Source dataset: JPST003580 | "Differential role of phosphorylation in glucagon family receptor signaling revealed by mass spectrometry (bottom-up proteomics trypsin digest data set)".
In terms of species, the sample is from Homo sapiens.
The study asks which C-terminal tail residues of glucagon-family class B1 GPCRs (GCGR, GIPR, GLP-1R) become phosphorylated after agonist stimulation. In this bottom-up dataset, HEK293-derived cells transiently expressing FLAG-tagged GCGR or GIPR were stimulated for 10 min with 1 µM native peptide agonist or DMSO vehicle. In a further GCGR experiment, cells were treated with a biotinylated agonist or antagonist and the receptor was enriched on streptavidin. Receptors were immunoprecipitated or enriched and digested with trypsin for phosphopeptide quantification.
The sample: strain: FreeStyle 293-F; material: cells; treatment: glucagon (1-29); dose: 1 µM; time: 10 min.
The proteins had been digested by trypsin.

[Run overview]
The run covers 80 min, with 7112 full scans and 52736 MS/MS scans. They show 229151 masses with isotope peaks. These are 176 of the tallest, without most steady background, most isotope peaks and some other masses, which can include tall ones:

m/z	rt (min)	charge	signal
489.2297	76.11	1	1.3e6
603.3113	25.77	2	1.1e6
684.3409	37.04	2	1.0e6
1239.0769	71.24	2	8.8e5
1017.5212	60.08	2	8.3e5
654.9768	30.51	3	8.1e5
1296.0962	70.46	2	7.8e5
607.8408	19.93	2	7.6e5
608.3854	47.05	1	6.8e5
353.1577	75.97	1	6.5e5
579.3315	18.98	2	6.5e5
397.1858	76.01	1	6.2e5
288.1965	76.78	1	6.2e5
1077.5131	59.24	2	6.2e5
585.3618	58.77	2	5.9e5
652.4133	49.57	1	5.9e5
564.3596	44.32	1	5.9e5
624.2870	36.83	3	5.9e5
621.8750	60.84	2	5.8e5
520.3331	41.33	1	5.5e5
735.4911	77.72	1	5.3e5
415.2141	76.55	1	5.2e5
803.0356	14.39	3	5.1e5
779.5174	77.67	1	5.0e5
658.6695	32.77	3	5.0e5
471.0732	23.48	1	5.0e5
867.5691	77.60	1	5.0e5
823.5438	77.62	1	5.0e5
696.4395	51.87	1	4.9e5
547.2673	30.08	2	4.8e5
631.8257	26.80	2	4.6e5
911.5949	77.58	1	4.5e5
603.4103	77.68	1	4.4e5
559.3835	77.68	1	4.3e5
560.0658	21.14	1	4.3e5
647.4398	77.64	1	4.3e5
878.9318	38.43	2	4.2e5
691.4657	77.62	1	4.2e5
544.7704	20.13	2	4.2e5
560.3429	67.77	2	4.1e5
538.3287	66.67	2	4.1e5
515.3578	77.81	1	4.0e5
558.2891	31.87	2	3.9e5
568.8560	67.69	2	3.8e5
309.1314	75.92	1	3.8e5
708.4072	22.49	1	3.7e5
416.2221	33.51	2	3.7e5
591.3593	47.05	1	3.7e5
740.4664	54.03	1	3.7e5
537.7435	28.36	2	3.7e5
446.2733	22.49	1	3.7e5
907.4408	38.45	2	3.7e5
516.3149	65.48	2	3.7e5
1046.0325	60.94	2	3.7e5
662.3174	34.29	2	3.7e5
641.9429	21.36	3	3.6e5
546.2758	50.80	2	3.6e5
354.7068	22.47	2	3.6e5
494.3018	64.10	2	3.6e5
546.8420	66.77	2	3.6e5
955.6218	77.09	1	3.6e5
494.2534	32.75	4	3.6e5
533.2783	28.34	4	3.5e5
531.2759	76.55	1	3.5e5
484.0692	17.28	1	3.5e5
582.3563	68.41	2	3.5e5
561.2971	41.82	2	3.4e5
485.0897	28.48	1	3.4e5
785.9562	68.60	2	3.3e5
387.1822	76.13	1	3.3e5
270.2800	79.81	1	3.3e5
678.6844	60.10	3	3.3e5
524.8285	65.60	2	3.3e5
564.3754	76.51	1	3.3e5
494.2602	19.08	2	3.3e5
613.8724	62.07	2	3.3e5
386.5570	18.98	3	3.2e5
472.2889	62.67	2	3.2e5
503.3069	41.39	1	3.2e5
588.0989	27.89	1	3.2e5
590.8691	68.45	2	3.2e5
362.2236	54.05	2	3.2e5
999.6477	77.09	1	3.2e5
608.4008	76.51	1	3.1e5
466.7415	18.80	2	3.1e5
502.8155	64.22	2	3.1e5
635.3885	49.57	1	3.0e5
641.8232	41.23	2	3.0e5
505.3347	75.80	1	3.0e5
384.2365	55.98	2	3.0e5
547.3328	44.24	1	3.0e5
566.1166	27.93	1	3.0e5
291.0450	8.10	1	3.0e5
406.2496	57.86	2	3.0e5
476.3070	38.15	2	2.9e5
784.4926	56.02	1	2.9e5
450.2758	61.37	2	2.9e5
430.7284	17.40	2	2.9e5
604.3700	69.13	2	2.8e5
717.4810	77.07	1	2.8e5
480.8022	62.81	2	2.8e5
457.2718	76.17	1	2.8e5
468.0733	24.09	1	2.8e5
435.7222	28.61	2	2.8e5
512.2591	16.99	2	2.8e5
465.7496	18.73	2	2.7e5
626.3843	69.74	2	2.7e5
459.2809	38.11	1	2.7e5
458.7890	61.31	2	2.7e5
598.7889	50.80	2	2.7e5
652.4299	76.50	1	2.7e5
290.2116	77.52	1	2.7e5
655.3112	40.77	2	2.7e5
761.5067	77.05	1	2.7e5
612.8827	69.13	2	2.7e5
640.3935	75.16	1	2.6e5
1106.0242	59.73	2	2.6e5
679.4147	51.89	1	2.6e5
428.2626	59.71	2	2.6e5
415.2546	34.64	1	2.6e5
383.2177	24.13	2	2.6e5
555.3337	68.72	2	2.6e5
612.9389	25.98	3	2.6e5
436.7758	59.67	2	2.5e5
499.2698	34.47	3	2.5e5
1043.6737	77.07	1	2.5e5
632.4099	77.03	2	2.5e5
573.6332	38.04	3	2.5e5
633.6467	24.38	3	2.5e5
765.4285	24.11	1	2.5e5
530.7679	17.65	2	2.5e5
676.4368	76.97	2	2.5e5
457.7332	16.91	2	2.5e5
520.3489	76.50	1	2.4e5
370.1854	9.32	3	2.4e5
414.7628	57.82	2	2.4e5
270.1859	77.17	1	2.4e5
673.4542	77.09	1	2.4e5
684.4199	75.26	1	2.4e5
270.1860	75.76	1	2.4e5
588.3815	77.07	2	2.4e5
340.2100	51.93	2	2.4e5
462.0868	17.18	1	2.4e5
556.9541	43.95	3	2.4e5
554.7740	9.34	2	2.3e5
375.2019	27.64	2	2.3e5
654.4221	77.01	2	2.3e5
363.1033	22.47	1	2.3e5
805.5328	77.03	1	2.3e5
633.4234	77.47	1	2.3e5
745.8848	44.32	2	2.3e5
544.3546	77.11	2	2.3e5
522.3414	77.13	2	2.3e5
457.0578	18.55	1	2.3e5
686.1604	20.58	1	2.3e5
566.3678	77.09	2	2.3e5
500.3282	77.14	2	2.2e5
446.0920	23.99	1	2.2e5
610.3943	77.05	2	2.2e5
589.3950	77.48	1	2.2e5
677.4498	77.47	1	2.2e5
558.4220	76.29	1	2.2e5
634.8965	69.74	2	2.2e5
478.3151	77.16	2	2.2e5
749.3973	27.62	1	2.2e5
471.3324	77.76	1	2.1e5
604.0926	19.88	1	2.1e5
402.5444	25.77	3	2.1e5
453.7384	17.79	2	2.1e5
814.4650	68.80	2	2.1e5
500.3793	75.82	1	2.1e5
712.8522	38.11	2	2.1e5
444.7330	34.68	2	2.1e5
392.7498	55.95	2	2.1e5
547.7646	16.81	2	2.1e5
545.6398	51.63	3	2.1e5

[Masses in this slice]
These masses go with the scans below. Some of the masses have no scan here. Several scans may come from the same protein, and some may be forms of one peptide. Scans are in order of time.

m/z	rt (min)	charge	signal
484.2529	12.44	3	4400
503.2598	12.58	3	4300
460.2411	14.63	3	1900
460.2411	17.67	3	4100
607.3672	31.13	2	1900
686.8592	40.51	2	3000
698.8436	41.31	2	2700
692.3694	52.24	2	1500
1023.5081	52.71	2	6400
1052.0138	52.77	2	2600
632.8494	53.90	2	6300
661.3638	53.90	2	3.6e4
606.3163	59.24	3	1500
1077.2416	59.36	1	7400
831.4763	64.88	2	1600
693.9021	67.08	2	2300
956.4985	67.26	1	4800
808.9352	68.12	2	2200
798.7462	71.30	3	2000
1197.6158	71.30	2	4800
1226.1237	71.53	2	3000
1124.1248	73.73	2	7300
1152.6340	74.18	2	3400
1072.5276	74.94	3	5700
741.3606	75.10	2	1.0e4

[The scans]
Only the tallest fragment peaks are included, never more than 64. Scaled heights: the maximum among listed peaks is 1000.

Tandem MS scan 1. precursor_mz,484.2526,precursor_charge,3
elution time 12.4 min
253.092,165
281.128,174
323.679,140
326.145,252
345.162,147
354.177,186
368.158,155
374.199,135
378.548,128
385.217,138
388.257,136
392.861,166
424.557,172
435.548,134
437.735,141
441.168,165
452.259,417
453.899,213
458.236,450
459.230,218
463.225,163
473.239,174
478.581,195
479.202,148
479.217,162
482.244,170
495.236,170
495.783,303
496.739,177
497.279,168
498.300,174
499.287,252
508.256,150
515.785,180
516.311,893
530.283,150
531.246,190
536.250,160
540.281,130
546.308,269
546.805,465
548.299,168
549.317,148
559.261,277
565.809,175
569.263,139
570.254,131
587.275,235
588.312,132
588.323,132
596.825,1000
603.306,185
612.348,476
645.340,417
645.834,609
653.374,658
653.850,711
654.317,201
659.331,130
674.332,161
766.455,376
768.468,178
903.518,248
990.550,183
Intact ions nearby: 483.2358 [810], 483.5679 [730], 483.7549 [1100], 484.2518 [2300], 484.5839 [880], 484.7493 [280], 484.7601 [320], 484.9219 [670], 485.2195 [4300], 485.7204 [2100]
Identified fragments: 388.257 is y4; 516.311 is y5; 653.374 is y6; 766.455 is y7; 903.518 is y8; 452.259 is y8++; 990.550 is y9; 495.783 is y9++; 546.308 is y10++; 596.825 is y11++; 653.850 is y12++; 499.287 is y5-NH3; 588.312 is y11-NH3++; 645.340 is y12-NH3++; 559.261 is b11-NH3++; 478.581 is precursor-NH3+++; 326.145 is TSH internal
Proposed peptide: GSNTTSHLHQAVAK
Assignment confidence: 99%

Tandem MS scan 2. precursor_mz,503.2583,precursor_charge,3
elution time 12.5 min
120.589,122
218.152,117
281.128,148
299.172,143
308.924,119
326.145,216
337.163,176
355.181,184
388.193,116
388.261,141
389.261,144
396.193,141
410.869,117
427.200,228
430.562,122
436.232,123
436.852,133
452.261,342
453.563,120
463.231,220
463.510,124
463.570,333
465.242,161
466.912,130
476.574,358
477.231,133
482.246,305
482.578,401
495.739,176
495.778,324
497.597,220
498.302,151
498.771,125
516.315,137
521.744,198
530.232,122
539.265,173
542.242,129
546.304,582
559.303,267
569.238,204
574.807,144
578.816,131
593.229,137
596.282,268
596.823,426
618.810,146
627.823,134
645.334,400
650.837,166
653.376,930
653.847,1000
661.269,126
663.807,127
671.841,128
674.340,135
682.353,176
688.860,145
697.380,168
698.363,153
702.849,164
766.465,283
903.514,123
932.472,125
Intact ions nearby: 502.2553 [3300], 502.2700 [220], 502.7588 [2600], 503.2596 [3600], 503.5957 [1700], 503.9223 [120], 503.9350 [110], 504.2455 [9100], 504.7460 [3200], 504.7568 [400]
Identified fragments: none
Proposed peptide: no reliable match

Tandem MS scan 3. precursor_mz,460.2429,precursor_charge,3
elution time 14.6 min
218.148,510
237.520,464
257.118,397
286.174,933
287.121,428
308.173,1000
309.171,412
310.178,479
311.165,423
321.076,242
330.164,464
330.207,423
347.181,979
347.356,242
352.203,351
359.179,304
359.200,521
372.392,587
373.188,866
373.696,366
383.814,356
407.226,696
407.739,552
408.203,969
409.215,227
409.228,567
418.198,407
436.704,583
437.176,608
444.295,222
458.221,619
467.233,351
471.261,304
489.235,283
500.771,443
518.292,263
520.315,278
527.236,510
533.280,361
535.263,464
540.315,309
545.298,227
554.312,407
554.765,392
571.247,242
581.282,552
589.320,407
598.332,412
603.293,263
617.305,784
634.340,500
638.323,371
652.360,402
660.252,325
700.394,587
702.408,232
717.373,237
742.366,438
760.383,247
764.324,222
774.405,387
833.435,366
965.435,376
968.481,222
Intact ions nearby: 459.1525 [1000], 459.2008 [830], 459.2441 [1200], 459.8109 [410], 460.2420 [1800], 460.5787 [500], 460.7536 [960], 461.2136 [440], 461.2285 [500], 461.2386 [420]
Identified fragments: 218.148 is y2; 634.340 is y6; 833.435 is y8; 308.173 is b2; 409.215 is b3; 617.305 is b5; 373.188 is b6++; 467.233 is b8++; 581.282 is b10++; 458.221 is b8-H2O++; 589.320 is a5; 330.164 is TLD internal
Proposed peptide: [+57.0215]-HLTHAQSTLDAK
Assignment confidence: 25%
Lower-ranked matches: H[+57.0215]LTHAQSTLDAK (20%)

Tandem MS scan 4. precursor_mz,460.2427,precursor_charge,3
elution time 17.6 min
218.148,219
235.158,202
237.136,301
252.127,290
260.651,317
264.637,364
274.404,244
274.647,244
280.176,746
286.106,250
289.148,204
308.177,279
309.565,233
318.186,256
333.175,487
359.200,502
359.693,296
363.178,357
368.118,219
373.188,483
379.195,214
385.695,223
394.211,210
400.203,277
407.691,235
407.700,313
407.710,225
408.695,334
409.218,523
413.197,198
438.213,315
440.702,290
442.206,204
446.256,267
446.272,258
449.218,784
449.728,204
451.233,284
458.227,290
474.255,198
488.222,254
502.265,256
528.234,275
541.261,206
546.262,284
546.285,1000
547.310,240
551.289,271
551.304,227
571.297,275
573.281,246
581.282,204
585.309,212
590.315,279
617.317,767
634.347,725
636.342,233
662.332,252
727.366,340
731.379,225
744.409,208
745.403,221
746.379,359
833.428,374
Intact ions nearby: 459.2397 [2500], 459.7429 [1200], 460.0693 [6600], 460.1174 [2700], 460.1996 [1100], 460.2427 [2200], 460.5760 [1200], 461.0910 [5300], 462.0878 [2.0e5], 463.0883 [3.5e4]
Identified fragments: 218.148 is y2; 333.175 is y3; 446.256 is y4; 547.310 is y5; 634.347 is y6; 833.428 is y8; 308.177 is b2; 409.218 is b3; 546.285 is b4; 617.317 is b5; 373.188 is b6++; 581.282 is b10++; 264.637 is b4-H2O++; 727.366 is b6-H2O; 407.700 is b7-H2O++; 458.227 is b8-H2O++; 280.176 is a2
Proposed peptide: [+57.0215]-HLTHAQSTLDAK
Assignment confidence: 60%
Lower-ranked matches: H[+57.0215]LTHAQSTLDAK (10%)

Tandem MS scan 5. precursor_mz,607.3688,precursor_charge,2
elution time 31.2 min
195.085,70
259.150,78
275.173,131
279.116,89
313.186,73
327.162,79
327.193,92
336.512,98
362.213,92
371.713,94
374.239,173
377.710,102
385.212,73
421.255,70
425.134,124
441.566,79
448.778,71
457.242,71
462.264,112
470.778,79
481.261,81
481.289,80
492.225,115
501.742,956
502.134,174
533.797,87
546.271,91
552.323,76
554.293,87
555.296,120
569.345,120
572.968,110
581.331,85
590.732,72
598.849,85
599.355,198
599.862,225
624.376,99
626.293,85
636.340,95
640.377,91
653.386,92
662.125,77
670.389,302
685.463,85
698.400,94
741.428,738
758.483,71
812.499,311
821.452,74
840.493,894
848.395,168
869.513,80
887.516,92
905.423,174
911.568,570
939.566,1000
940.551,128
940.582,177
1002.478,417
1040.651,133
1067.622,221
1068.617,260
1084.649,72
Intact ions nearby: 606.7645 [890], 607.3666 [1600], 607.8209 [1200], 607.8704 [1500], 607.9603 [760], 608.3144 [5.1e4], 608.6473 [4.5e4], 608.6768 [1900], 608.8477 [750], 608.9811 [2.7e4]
Identified fragments: 275.173 is y2; 374.239 is y3; 758.483 is y7; 887.516 is y8; 569.345 is b4; 670.389 is b5; 741.428 is b6; 840.493 is b7; 939.566 is b8; 1067.622 is b9; 869.513 is y8-H2O; 552.323 is b4-NH3; 362.213 is b6-H2O++; 812.499 is a7; 911.568 is a8; 598.849 is precursor-NH3++; 1068.617 is b9 iso1
Proposed peptide: [+57.0215]-IRELTAVVQK
Assignment confidence: 50%

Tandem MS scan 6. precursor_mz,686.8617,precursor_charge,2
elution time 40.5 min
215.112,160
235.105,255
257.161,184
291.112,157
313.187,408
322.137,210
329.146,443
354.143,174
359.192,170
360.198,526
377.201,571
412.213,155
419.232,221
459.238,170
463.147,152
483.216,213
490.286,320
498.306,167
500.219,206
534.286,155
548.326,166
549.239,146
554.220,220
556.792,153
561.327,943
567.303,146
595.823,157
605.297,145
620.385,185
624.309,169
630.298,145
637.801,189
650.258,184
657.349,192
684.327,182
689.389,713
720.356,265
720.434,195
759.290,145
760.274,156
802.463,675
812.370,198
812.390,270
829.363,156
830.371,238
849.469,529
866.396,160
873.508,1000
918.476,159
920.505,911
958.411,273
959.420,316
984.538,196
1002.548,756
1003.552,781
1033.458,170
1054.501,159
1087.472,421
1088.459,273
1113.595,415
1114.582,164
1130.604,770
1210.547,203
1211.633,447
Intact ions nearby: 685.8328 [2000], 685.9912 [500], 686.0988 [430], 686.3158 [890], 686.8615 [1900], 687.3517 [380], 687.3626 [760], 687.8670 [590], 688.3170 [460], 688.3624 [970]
Identified fragments: 377.201 is y3; 490.286 is y4; 561.327 is y5; 689.389 is y6; 802.463 is y7; 873.508 is y8; 1002.548 is y9; 1130.604 is y10; 500.219 is b4; 684.327 is b6; 812.390 is b7; 359.192 is y3-H2O; 984.538 is y9-H2O; 1113.595 is y10-NH3; 556.792 is y10-H2O++; 354.143 is b3-NH3; 554.220 is b5-NH3; 866.396 is b8-NH3; 215.112 is a2; 313.187 is ALQ internal; 329.146 is AQE internal; 1003.552 is y9 iso1
Proposed peptide: [+57.0215]-NAQEALQAIETK
Assignment confidence: 40%

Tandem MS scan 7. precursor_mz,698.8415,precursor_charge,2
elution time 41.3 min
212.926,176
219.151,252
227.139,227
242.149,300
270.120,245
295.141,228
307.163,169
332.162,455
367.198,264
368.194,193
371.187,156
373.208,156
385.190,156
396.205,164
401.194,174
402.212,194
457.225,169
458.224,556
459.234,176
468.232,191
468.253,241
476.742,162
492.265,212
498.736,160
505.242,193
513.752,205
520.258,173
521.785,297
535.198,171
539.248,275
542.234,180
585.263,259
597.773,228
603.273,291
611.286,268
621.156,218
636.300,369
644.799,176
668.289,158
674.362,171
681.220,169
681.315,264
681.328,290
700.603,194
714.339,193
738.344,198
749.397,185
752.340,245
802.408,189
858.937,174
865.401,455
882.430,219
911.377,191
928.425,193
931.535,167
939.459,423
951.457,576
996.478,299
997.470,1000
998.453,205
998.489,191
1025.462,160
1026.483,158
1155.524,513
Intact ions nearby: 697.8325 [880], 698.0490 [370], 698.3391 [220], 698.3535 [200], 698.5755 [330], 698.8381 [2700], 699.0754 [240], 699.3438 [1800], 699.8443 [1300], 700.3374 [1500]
Identified fragments: none
Proposed peptide: not identified

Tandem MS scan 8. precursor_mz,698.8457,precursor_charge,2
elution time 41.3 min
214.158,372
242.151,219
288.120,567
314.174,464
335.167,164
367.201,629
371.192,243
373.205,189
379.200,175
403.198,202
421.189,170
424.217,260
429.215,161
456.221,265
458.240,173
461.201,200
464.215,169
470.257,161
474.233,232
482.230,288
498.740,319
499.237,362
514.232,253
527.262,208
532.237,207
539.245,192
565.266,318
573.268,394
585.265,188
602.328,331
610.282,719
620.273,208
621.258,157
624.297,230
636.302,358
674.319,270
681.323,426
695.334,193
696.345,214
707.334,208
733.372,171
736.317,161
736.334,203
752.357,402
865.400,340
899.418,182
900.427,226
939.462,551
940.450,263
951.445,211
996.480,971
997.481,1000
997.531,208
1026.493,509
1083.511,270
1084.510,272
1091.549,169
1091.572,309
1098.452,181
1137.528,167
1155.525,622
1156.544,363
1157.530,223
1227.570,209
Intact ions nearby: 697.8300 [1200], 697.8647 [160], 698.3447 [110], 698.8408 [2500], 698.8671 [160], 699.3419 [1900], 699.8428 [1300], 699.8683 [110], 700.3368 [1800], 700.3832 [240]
Identified fragments: 373.205 is y3; 939.462 is y8; 1026.493 is y9; 1155.525 is y10; 242.151 is b2; 371.192 is b3; 865.400 is y7-NH3; 1137.528 is y10-H2O; 214.158 is a2
Proposed peptide: [+57.0215]-ALESGHFPQPEK
Assignment confidence: 35%

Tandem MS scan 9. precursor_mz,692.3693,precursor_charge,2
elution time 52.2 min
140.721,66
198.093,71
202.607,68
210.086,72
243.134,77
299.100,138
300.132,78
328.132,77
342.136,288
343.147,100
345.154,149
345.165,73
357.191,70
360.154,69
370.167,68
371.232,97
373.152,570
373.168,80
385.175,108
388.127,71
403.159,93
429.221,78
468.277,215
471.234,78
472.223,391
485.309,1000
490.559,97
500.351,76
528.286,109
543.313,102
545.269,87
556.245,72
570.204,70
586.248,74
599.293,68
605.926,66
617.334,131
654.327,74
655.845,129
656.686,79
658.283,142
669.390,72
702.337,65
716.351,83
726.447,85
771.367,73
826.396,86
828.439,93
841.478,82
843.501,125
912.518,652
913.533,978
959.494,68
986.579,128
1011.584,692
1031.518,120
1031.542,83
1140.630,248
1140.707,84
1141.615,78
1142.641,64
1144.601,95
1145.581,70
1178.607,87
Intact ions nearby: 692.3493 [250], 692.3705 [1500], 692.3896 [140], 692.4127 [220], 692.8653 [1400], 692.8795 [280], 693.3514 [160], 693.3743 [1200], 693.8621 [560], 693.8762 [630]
Identified fragments: 485.309 is y4; 726.447 is y6; 841.478 is y7; 912.518 is y8; 1011.584 is y9; 1140.630 is y10; 373.152 is b2; 472.223 is b3; 658.283 is b5; 771.367 is b6; 371.232 is y3-NH3; 468.277 is y4-NH3; 345.154 is a2
Proposed peptide: [+57.0215]-WEVADLQPQLK
Assignment confidence: 90%

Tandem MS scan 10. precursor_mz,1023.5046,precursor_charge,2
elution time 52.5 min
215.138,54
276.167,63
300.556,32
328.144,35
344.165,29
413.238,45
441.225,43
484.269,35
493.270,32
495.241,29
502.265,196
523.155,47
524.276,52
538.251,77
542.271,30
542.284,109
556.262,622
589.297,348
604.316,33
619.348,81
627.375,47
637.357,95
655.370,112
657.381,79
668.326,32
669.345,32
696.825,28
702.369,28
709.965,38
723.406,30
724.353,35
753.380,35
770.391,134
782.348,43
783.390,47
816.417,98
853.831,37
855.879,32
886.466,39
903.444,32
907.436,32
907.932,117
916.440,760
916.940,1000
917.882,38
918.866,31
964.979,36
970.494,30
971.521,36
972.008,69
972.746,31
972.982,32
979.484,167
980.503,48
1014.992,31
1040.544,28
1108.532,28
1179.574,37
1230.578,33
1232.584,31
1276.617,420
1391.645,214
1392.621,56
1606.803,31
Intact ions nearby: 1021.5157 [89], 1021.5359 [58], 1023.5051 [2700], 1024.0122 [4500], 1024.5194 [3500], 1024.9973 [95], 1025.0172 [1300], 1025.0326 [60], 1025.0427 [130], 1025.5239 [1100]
Identified fragments: 276.167 is y2; 502.265 is y4; 589.297 is y5; 702.369 is y6; 816.417 is y7; 979.484 is y8; 1108.532 is y9; 1179.574 is y10; 1276.617 is y11; 1391.645 is y12; 916.440 is y16++; 972.982 is y17++; 215.138 is b2; 542.284 is b5; 655.370 is b6; 770.391 is b7; 1230.578 is b11; 907.436 is y16-H2O++; 907.932 is y16-NH3++; 524.276 is b5-H2O; 637.357 is b6-H2O; 627.375 is a6; 1014.992 is precursor-NH3++; 556.262 is PETLD internal; 916.940 is y16++ iso1
Proposed peptide: TLPETLDPAEYNISPETR
Assignment confidence: 99%

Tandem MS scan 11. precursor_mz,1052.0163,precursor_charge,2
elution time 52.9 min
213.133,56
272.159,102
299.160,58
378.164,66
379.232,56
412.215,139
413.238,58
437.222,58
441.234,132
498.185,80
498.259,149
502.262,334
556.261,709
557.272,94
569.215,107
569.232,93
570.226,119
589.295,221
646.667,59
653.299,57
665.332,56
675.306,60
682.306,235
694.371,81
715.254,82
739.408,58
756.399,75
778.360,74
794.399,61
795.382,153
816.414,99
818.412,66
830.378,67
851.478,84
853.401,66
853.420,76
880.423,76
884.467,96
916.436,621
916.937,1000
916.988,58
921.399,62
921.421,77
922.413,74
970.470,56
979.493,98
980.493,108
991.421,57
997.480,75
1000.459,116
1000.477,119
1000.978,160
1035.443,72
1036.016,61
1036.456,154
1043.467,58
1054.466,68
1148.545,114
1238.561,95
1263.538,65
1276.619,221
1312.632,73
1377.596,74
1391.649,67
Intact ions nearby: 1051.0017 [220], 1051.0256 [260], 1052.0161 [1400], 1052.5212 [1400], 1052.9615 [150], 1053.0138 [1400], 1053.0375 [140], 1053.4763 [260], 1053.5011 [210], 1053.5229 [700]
Identified fragments: 502.262 is y4; 589.295 is y5; 816.414 is y7; 979.493 is y8; 1276.619 is y11; 1391.649 is y12; 916.436 is y16++; 272.159 is b2; 498.259 is b4; 794.399 is y14-H2O++; 694.371 is b6-H2O; 441.234 is LPET internal; 556.261 is PETLD internal; 916.937 is y16++ iso1; 980.493 is y8 iso1
Proposed peptide: [+57.0215]-TLPETLDPAEYNISPETR
Assignment confidence: 40%

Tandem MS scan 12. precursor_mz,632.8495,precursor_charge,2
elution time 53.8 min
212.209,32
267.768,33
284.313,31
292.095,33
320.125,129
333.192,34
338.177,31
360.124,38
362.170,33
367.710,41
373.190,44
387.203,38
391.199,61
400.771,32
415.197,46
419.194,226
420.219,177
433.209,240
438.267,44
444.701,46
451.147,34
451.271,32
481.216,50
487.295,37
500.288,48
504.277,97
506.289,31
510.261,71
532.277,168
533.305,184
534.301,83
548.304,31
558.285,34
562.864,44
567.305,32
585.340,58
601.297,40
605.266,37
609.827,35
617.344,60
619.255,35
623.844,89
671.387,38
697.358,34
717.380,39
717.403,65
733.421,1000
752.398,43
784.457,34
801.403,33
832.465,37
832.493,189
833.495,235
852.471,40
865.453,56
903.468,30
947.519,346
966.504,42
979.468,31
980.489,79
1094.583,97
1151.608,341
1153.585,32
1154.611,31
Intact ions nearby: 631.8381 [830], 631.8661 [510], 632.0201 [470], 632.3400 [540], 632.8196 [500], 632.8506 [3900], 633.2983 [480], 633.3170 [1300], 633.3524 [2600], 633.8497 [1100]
Identified fragments: 333.192 is y3; 420.219 is y4; 533.305 is y5; 733.421 is y7; 832.493 is y8; 947.519 is y9; 1094.583 is y10; 1151.608 is y11; 433.209 is b4; 532.277 is b5; 567.305 is y11-H2O++; 415.197 is b4-H2O; 623.844 is precursor-H2O++; 320.125 is GFD internal; 362.170 is FDV internal; 419.194 is GFDV internal
Proposed peptide: IGFDVVTLSGTR
Assignment confidence: 99%

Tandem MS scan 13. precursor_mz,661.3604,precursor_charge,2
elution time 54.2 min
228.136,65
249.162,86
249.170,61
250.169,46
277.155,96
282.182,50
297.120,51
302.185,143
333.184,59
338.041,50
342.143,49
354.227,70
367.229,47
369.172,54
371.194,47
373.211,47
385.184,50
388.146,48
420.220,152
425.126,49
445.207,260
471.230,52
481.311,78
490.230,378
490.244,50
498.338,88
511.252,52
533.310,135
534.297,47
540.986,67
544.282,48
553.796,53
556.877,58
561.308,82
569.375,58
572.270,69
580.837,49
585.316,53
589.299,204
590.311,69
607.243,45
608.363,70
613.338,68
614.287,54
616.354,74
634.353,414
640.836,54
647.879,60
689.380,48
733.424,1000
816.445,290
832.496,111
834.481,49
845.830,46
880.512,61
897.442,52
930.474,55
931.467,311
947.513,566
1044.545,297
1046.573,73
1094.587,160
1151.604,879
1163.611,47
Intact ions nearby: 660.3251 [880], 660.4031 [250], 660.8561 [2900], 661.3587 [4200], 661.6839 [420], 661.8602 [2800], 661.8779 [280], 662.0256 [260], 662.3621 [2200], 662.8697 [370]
Relative to scan 12, the neutral mass is about 57.02 Da heavier. Shared peaks include scan 12's y3, y4, y5, y7, y8, y9, y10 and y11. Moved by the same mass: scan 12's b4 to 490.230, b5 to 589.299.
Identified fragments: 333.184 is y3; 420.220 is y4; 533.310 is y5; 634.353 is y6; 733.424 is y7; 832.496 is y8; 947.513 is y9; 1094.587 is y10; 1151.604 is y11; 228.136 is b2; 490.230 is b4; 589.299 is b5; 930.474 is y9-NH3; 561.308 is a5
Proposed peptide: [+57.0215]-IGFDVVTLSGTR
Assignment confidence: 90%

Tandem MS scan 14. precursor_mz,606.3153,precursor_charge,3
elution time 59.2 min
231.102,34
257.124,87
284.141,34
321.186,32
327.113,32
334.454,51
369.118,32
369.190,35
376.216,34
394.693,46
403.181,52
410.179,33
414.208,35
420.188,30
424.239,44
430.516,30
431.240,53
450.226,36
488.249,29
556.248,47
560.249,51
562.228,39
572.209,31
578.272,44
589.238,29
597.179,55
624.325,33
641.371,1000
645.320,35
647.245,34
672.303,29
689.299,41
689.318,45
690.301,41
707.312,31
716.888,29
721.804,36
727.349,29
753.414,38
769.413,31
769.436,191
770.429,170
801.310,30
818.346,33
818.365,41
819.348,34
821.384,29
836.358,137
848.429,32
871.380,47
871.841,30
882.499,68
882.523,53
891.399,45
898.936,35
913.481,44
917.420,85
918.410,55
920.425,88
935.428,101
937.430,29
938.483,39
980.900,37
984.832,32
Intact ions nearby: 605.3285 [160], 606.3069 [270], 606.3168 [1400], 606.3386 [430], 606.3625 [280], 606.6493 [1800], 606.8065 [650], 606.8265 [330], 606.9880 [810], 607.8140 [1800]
Identified fragments: 431.240 is y3; 641.371 is y5; 321.186 is y5++; 769.436 is y6; 882.523 is y7; 257.124 is b2; 420.188 is b3; 707.312 is b5; 836.358 is b6; 935.428 is b7; 414.208 is y3-NH3; 589.238 is b4-NH3; 689.299 is b5-H2O; 690.301 is b5-NH3; 818.346 is b6-H2O; 917.420 is b7-H2O; 918.410 is b7-NH3; 819.348 is b6-H2O iso1
Proposed peptide: QQYWTEVLQPLQQR
Assignment confidence: 99%

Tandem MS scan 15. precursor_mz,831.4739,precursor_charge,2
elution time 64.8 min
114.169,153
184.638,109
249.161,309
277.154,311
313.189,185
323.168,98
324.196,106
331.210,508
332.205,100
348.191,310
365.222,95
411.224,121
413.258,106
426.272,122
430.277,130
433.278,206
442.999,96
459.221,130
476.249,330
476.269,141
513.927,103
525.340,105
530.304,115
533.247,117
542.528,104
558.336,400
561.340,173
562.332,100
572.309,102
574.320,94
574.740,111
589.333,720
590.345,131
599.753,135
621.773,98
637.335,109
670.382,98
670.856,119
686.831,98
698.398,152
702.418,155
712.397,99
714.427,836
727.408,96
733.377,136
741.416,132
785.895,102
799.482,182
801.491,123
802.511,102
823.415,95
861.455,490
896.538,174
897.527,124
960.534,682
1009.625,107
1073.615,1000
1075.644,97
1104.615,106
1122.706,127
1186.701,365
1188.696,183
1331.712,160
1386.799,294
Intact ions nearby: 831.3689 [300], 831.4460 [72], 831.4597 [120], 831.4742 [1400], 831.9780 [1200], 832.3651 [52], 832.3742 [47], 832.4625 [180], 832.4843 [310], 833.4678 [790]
Identified fragments: 331.210 is y3; 430.277 is y4; 558.336 is y5; 714.427 is y7; 861.455 is y8; 960.534 is y9; 1073.615 is y10; 1186.701 is y11; 277.154 is b2; 348.191 is b3; 476.249 is b4; 589.333 is b5; 702.418 is b6; 801.491 is b7; 1104.615 is b10; 896.538 is y9-CH4SO; 1122.706 is y11-CH4SO; 459.221 is b4-NH3; 572.309 is b5-NH3; 249.161 is a2; 561.340 is a5; 313.189 is LAQ internal; 426.272 is LAQI internal
Proposed peptide: YLAQIIVM[+15.9949]GVQVVGR
Assignment confidence: 99%

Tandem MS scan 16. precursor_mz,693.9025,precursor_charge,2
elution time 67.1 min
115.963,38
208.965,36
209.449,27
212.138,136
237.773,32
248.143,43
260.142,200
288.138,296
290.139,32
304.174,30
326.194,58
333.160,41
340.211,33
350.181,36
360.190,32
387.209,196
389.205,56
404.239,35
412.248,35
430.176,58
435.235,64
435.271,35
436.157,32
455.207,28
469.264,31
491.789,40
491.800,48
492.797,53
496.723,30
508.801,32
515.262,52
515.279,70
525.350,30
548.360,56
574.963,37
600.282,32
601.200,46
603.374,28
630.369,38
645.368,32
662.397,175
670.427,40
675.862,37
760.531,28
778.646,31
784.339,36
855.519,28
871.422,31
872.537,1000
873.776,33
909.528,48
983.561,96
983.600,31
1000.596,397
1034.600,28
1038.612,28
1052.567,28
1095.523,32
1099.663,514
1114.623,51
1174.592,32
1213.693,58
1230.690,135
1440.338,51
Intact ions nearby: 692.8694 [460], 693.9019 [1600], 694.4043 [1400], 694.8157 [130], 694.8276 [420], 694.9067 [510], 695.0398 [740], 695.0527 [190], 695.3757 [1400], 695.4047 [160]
Identified fragments: 435.271 is y3; 548.360 is y4; 662.397 is y5; 872.537 is y7; 1000.596 is y8; 1099.663 is y9; 1230.690 is y10; 288.138 is b2; 387.209 is b3; 515.262 is b4; 645.368 is y5-NH3; 855.519 is y7-NH3; 983.561 is y8-NH3; 1213.693 is y10-NH3; 260.142 is a2
Proposed peptide: [+57.0215]-VMVQPINLIFR
Assignment confidence: 85%

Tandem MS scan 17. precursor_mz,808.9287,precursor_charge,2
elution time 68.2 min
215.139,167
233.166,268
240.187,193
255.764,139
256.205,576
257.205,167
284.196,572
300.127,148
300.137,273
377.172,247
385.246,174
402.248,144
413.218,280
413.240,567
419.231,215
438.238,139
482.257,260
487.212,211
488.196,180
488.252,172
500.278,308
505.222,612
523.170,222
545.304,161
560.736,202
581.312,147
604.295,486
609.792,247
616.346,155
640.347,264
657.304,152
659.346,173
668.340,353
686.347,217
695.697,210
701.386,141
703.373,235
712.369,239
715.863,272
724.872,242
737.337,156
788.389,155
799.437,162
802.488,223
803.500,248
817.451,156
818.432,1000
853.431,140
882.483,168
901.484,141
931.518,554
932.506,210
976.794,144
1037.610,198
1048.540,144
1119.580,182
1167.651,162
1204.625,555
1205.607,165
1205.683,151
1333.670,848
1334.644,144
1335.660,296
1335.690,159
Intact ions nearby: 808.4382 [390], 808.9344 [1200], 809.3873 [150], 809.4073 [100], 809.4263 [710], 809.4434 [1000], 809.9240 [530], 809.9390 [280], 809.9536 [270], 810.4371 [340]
Identified fragments: 377.172 is y3; 505.222 is y4; 604.295 is y5; 818.432 is y7; 931.518 is y8; 1204.625 is y10; 1333.670 is y11; 284.196 is b2; 413.240 is b3; 500.278 is b4; 686.347 is b5; 799.437 is b6; 487.212 is y4-H2O; 488.196 is y4-NH3; 482.257 is b4-H2O; 668.340 is b5-H2O; 882.483 is b7-H2O; 256.205 is a2; 385.246 is a3; 215.139 is LT internal; 488.252 is SWLT internal
Proposed peptide: [+57.0215]-LLESWLTLVQDDK
Assignment confidence: 75%

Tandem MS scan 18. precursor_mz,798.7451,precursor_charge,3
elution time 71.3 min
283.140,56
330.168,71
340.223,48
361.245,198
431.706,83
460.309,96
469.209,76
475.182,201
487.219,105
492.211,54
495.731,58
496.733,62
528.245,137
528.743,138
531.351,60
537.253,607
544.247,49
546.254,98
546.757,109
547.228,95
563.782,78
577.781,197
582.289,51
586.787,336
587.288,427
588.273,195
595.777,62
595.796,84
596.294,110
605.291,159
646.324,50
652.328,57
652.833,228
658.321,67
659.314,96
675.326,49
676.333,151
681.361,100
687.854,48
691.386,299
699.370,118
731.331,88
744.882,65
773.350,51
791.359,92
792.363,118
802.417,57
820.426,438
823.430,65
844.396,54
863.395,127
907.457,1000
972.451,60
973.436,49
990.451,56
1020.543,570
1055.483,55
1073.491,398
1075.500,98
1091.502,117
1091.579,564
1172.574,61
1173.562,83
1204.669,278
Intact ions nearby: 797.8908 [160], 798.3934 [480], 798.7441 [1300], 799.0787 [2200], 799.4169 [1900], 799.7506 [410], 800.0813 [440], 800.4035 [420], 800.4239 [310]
Identified fragments: 361.245 is y3; 460.309 is y4; 531.351 is y5; 691.386 is y6; 820.426 is y7; 907.457 is y8; 1020.543 is y9; 1091.579 is y10; 1204.669 is y11; 492.211 is b4; 605.291 is b5; 676.333 is b6; 791.359 is b7; 990.451 is b9; 1091.502 is b10; 802.417 is y7-H2O; 475.182 is b4-NH3; 587.288 is b5-H2O; 588.273 is b5-NH3; 658.321 is b6-H2O; 773.350 is b7-H2O; 972.451 is b9-H2O; 973.436 is b9-NH3; 1073.491 is b10-H2O; 1172.574 is b11-H2O; 330.168 is LSE internal
Proposed peptide: QTFDLADAQTVLALSEC[+57.0215]AVTLK
Assignment confidence: 99%

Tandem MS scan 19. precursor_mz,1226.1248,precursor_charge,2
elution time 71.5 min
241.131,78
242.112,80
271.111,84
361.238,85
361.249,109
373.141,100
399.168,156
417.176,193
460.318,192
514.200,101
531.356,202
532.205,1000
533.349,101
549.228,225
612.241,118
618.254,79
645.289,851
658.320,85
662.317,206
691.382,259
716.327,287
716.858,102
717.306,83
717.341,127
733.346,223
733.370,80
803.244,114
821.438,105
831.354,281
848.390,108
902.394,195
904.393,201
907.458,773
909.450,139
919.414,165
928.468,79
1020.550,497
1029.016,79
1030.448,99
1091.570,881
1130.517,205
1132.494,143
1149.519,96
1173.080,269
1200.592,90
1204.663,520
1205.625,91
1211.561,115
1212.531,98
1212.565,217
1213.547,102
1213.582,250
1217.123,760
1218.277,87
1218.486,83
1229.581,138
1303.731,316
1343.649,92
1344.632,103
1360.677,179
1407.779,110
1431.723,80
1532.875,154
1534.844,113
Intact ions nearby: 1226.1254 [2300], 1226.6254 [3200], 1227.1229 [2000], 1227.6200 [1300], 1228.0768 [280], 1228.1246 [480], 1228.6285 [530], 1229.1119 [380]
Identified fragments: 361.249 is y3; 460.318 is y4; 531.356 is y5; 691.382 is y6; 907.458 is y8; 1020.550 is y9; 1091.570 is y10; 1204.663 is y11; 1303.731 is y12; 549.228 is b4; 662.317 is b5; 733.346 is b6; 848.390 is b7; 919.414 is b8; 1360.677 is b12; 1431.723 is b13; 417.176 is b3-NH3; 532.205 is b4-NH3; 645.289 is b5-NH3; 716.327 is b6-NH3; 831.354 is b7-NH3; 902.394 is b8-NH3; 1030.448 is b9-NH3; 1130.517 is b10-H2O; 1229.581 is b11-H2O; 1343.649 is b12-NH3; 1217.123 is precursor-H2O++
Proposed peptide: [+57.0215]-QTFDLADAQTVLALSEC[+57.0215]AVTLK
Assignment confidence: 35%

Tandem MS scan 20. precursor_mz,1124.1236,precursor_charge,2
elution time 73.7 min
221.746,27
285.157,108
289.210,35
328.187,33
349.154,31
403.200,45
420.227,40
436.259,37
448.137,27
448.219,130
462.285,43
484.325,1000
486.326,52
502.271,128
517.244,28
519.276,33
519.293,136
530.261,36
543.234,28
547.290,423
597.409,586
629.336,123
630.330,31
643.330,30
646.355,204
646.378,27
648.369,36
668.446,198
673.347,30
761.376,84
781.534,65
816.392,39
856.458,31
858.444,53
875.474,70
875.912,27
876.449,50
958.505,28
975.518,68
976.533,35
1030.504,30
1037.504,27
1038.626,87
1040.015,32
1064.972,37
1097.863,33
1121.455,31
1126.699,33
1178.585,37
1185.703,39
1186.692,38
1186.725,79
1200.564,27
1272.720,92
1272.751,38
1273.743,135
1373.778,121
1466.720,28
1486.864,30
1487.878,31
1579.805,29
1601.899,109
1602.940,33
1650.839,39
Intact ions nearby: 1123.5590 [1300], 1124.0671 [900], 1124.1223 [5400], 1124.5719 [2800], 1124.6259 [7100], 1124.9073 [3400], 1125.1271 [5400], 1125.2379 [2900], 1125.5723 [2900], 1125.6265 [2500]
Identified fragments: 484.325 is y4; 597.409 is y5; 668.446 is y6; 781.534 is y7; 1038.626 is y9; 1185.703 is y10; 1373.778 is y12; 1486.864 is y13; 1601.899 is y14; 285.157 is b3; 448.219 is b4; 547.290 is b5; 646.355 is b6; 975.518 is b9; 1466.720 is b13; 1579.805 is b14; 1650.839 is b15; 530.261 is b5-NH3; 629.336 is b6-NH3; 856.458 is b8-H2O; 420.227 is a4; 519.293 is a5; 328.187 is VDL internal; 349.154 is GQY internal; 1487.878 is y13 iso1
Proposed peptide: VGQYVVDLTSFEQLALPVLR
Assignment confidence: 99%

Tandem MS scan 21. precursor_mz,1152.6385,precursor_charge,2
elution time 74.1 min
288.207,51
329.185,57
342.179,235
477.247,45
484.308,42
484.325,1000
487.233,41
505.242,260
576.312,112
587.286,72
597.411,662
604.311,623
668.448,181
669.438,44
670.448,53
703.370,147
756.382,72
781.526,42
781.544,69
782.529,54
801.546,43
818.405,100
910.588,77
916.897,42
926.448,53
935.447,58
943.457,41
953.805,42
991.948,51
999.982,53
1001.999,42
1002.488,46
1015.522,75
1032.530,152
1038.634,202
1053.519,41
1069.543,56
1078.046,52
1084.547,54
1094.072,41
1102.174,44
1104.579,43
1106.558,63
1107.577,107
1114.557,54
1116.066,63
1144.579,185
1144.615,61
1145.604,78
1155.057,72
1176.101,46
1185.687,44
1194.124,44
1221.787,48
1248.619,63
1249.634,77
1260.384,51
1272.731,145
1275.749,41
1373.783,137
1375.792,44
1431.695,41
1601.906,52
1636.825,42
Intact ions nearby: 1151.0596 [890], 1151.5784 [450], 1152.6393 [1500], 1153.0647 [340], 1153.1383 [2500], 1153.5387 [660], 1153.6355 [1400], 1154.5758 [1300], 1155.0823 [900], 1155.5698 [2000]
Against scan 20, this peptide measures about 57.03 Da heavier. Recurring here: scan 20's y4, y5, y6, y7, y9, y10, y12 and y14. Moved by the same mass: that scan's b3 to 342.179, b4 to 505.242, b5 to 604.311, b6 to 703.370, b9 to 1032.530.
Identified fragments: 288.207 is y2; 484.325 is y4; 597.411 is y5; 668.448 is y6; 781.526 is y7; 1038.634 is y9; 1185.687 is y10; 1272.731 is y11; 1373.783 is y12; 1601.906 is y14; 342.179 is b3; 505.242 is b4; 604.311 is b5; 703.370 is b6; 818.405 is b7; 1032.530 is b9; 1636.825 is b14; 487.233 is b4-H2O; 587.286 is b5-NH3; 1015.522 is b9-NH3; 1248.619 is b11-H2O; 477.247 is a4; 576.312 is a5
Proposed peptide: [+57.0215]-VGQYVVDLTSFEQLALPVLR
Assignment confidence: 70%

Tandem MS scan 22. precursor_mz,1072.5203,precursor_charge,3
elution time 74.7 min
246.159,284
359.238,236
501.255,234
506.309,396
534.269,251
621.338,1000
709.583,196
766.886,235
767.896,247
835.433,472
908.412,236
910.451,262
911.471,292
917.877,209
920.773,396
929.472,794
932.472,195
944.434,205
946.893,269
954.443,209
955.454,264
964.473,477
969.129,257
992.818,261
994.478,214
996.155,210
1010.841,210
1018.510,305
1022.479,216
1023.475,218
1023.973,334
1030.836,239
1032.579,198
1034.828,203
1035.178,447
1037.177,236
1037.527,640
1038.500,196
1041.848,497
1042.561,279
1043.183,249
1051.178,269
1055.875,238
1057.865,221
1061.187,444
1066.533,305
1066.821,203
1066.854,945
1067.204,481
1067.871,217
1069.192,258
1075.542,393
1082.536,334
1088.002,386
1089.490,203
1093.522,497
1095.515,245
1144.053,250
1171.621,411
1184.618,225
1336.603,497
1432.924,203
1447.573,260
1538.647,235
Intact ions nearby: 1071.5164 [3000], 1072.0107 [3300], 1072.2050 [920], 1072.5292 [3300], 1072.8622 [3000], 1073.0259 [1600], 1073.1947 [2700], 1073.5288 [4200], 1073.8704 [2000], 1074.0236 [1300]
Identified fragments: 246.159 is y2; 359.238 is y3; 506.309 is y4; 621.338 is y5; 835.433 is y7; 964.473 is y8; 1093.522 is y9; 1336.603 is y11; 944.434 is y16++; 1023.475 is y18++; 1144.053 is y20++; 1034.828 is y27+++; 929.472 is b8; 1042.561 is b9; 911.471 is b8-H2O; 1066.533 is precursor-H2O+++; 1066.854 is precursor-NH3+++; 1023.973 is y18++ iso1
Proposed peptide: LVESLC[+57.0215]QVLQSAGFFSIDQEEDVDFLAR
Assignment confidence: 90%

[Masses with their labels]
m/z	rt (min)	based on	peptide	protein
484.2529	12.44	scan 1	GSNTTSHLHQAVAK	UQCRC2
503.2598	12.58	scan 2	unlabelled	-
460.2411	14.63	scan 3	[+57.0215]-HLTHAQSTLDAK (only a guess)	EBP, if the peptide is right
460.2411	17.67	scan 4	[+57.0215]-HLTHAQSTLDAK (uncertain)	EBP, if the peptide is right
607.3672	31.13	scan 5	[+57.0215]-IRELTAVVQK (uncertain)	RPS3, if the peptide is right
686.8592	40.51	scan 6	[+57.0215]-NAQEALQAIETK (only a guess)	XPOT, if the peptide is right
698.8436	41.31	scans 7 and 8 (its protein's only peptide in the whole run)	[+57.0215]-ALESGHFPQPEK (only a guess)	ESPL1, if the peptide is right (rests on one peptide)
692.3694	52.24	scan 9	[+57.0215]-WEVADLQPQLK	UQCRC2
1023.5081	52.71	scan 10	TLPETLDPAEYNISPETR	NDUFB4
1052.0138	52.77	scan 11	[+57.0215]-TLPETLDPAEYNISPETR (only a guess)	NDUFB4, if the peptide is right
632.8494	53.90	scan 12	IGFDVVTLSGTR	NTPCR
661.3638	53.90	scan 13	[+57.0215]-IGFDVVTLSGTR	NTPCR
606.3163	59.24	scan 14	QQYWTEVLQPLQQR	XPO4
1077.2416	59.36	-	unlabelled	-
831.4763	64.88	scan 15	YLAQIIVM[+15.9949]GVQVVGR	PAM16 (or a close relative)
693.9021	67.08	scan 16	[+57.0215]-VMVQPINLIFR	SNRPE
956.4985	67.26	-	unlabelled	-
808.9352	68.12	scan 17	[+57.0215]-LLESWLTLVQDDK (uncertain)	XPO4, if the peptide is right
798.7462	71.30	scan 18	QTFDLADAQTVLALSEC[+57.0215]AVTLK	XPOT
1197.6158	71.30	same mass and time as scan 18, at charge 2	QTFDLADAQTVLALSEC[+57.0215]AVTLK	XPOT
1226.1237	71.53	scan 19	[+57.0215]-QTFDLADAQTVLALSEC[+57.0215]AVTLK (only a guess)	XPOT, if the peptide is right
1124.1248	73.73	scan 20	VGQYVVDLTSFEQLALPVLR	NTPCR
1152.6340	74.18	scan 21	[+57.0215]-VGQYVVDLTSFEQLALPVLR (uncertain)	NTPCR, if the peptide is right
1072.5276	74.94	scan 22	LVESLC[+57.0215]QVLQSAGFFSIDQEEDVDFLAR	XPOT
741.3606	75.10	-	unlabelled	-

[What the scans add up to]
- Scans 1 and 9: 2 peptides of Cytochrome b-c1 complex subunit 2, mitochondrial (UQCRC2, P22695). These scans cover residues 149-159 and 302-315 of its 453 residues.
- Scans 12, 13 and 20: 2 peptides of Cancer-related nucleoside-triphosphatase (NTPCR, Q9BSD7). These scans cover residues 48-59 and 78-97 of its 190 residues. Scan 21 may belong here too.
- Scans 18 and 22: 2 peptides of Exportin-T (XPOT, O43592). These scans cover residues 263-290 and 884-905 of its 962 residues. Scans 6 and 19 may belong here too.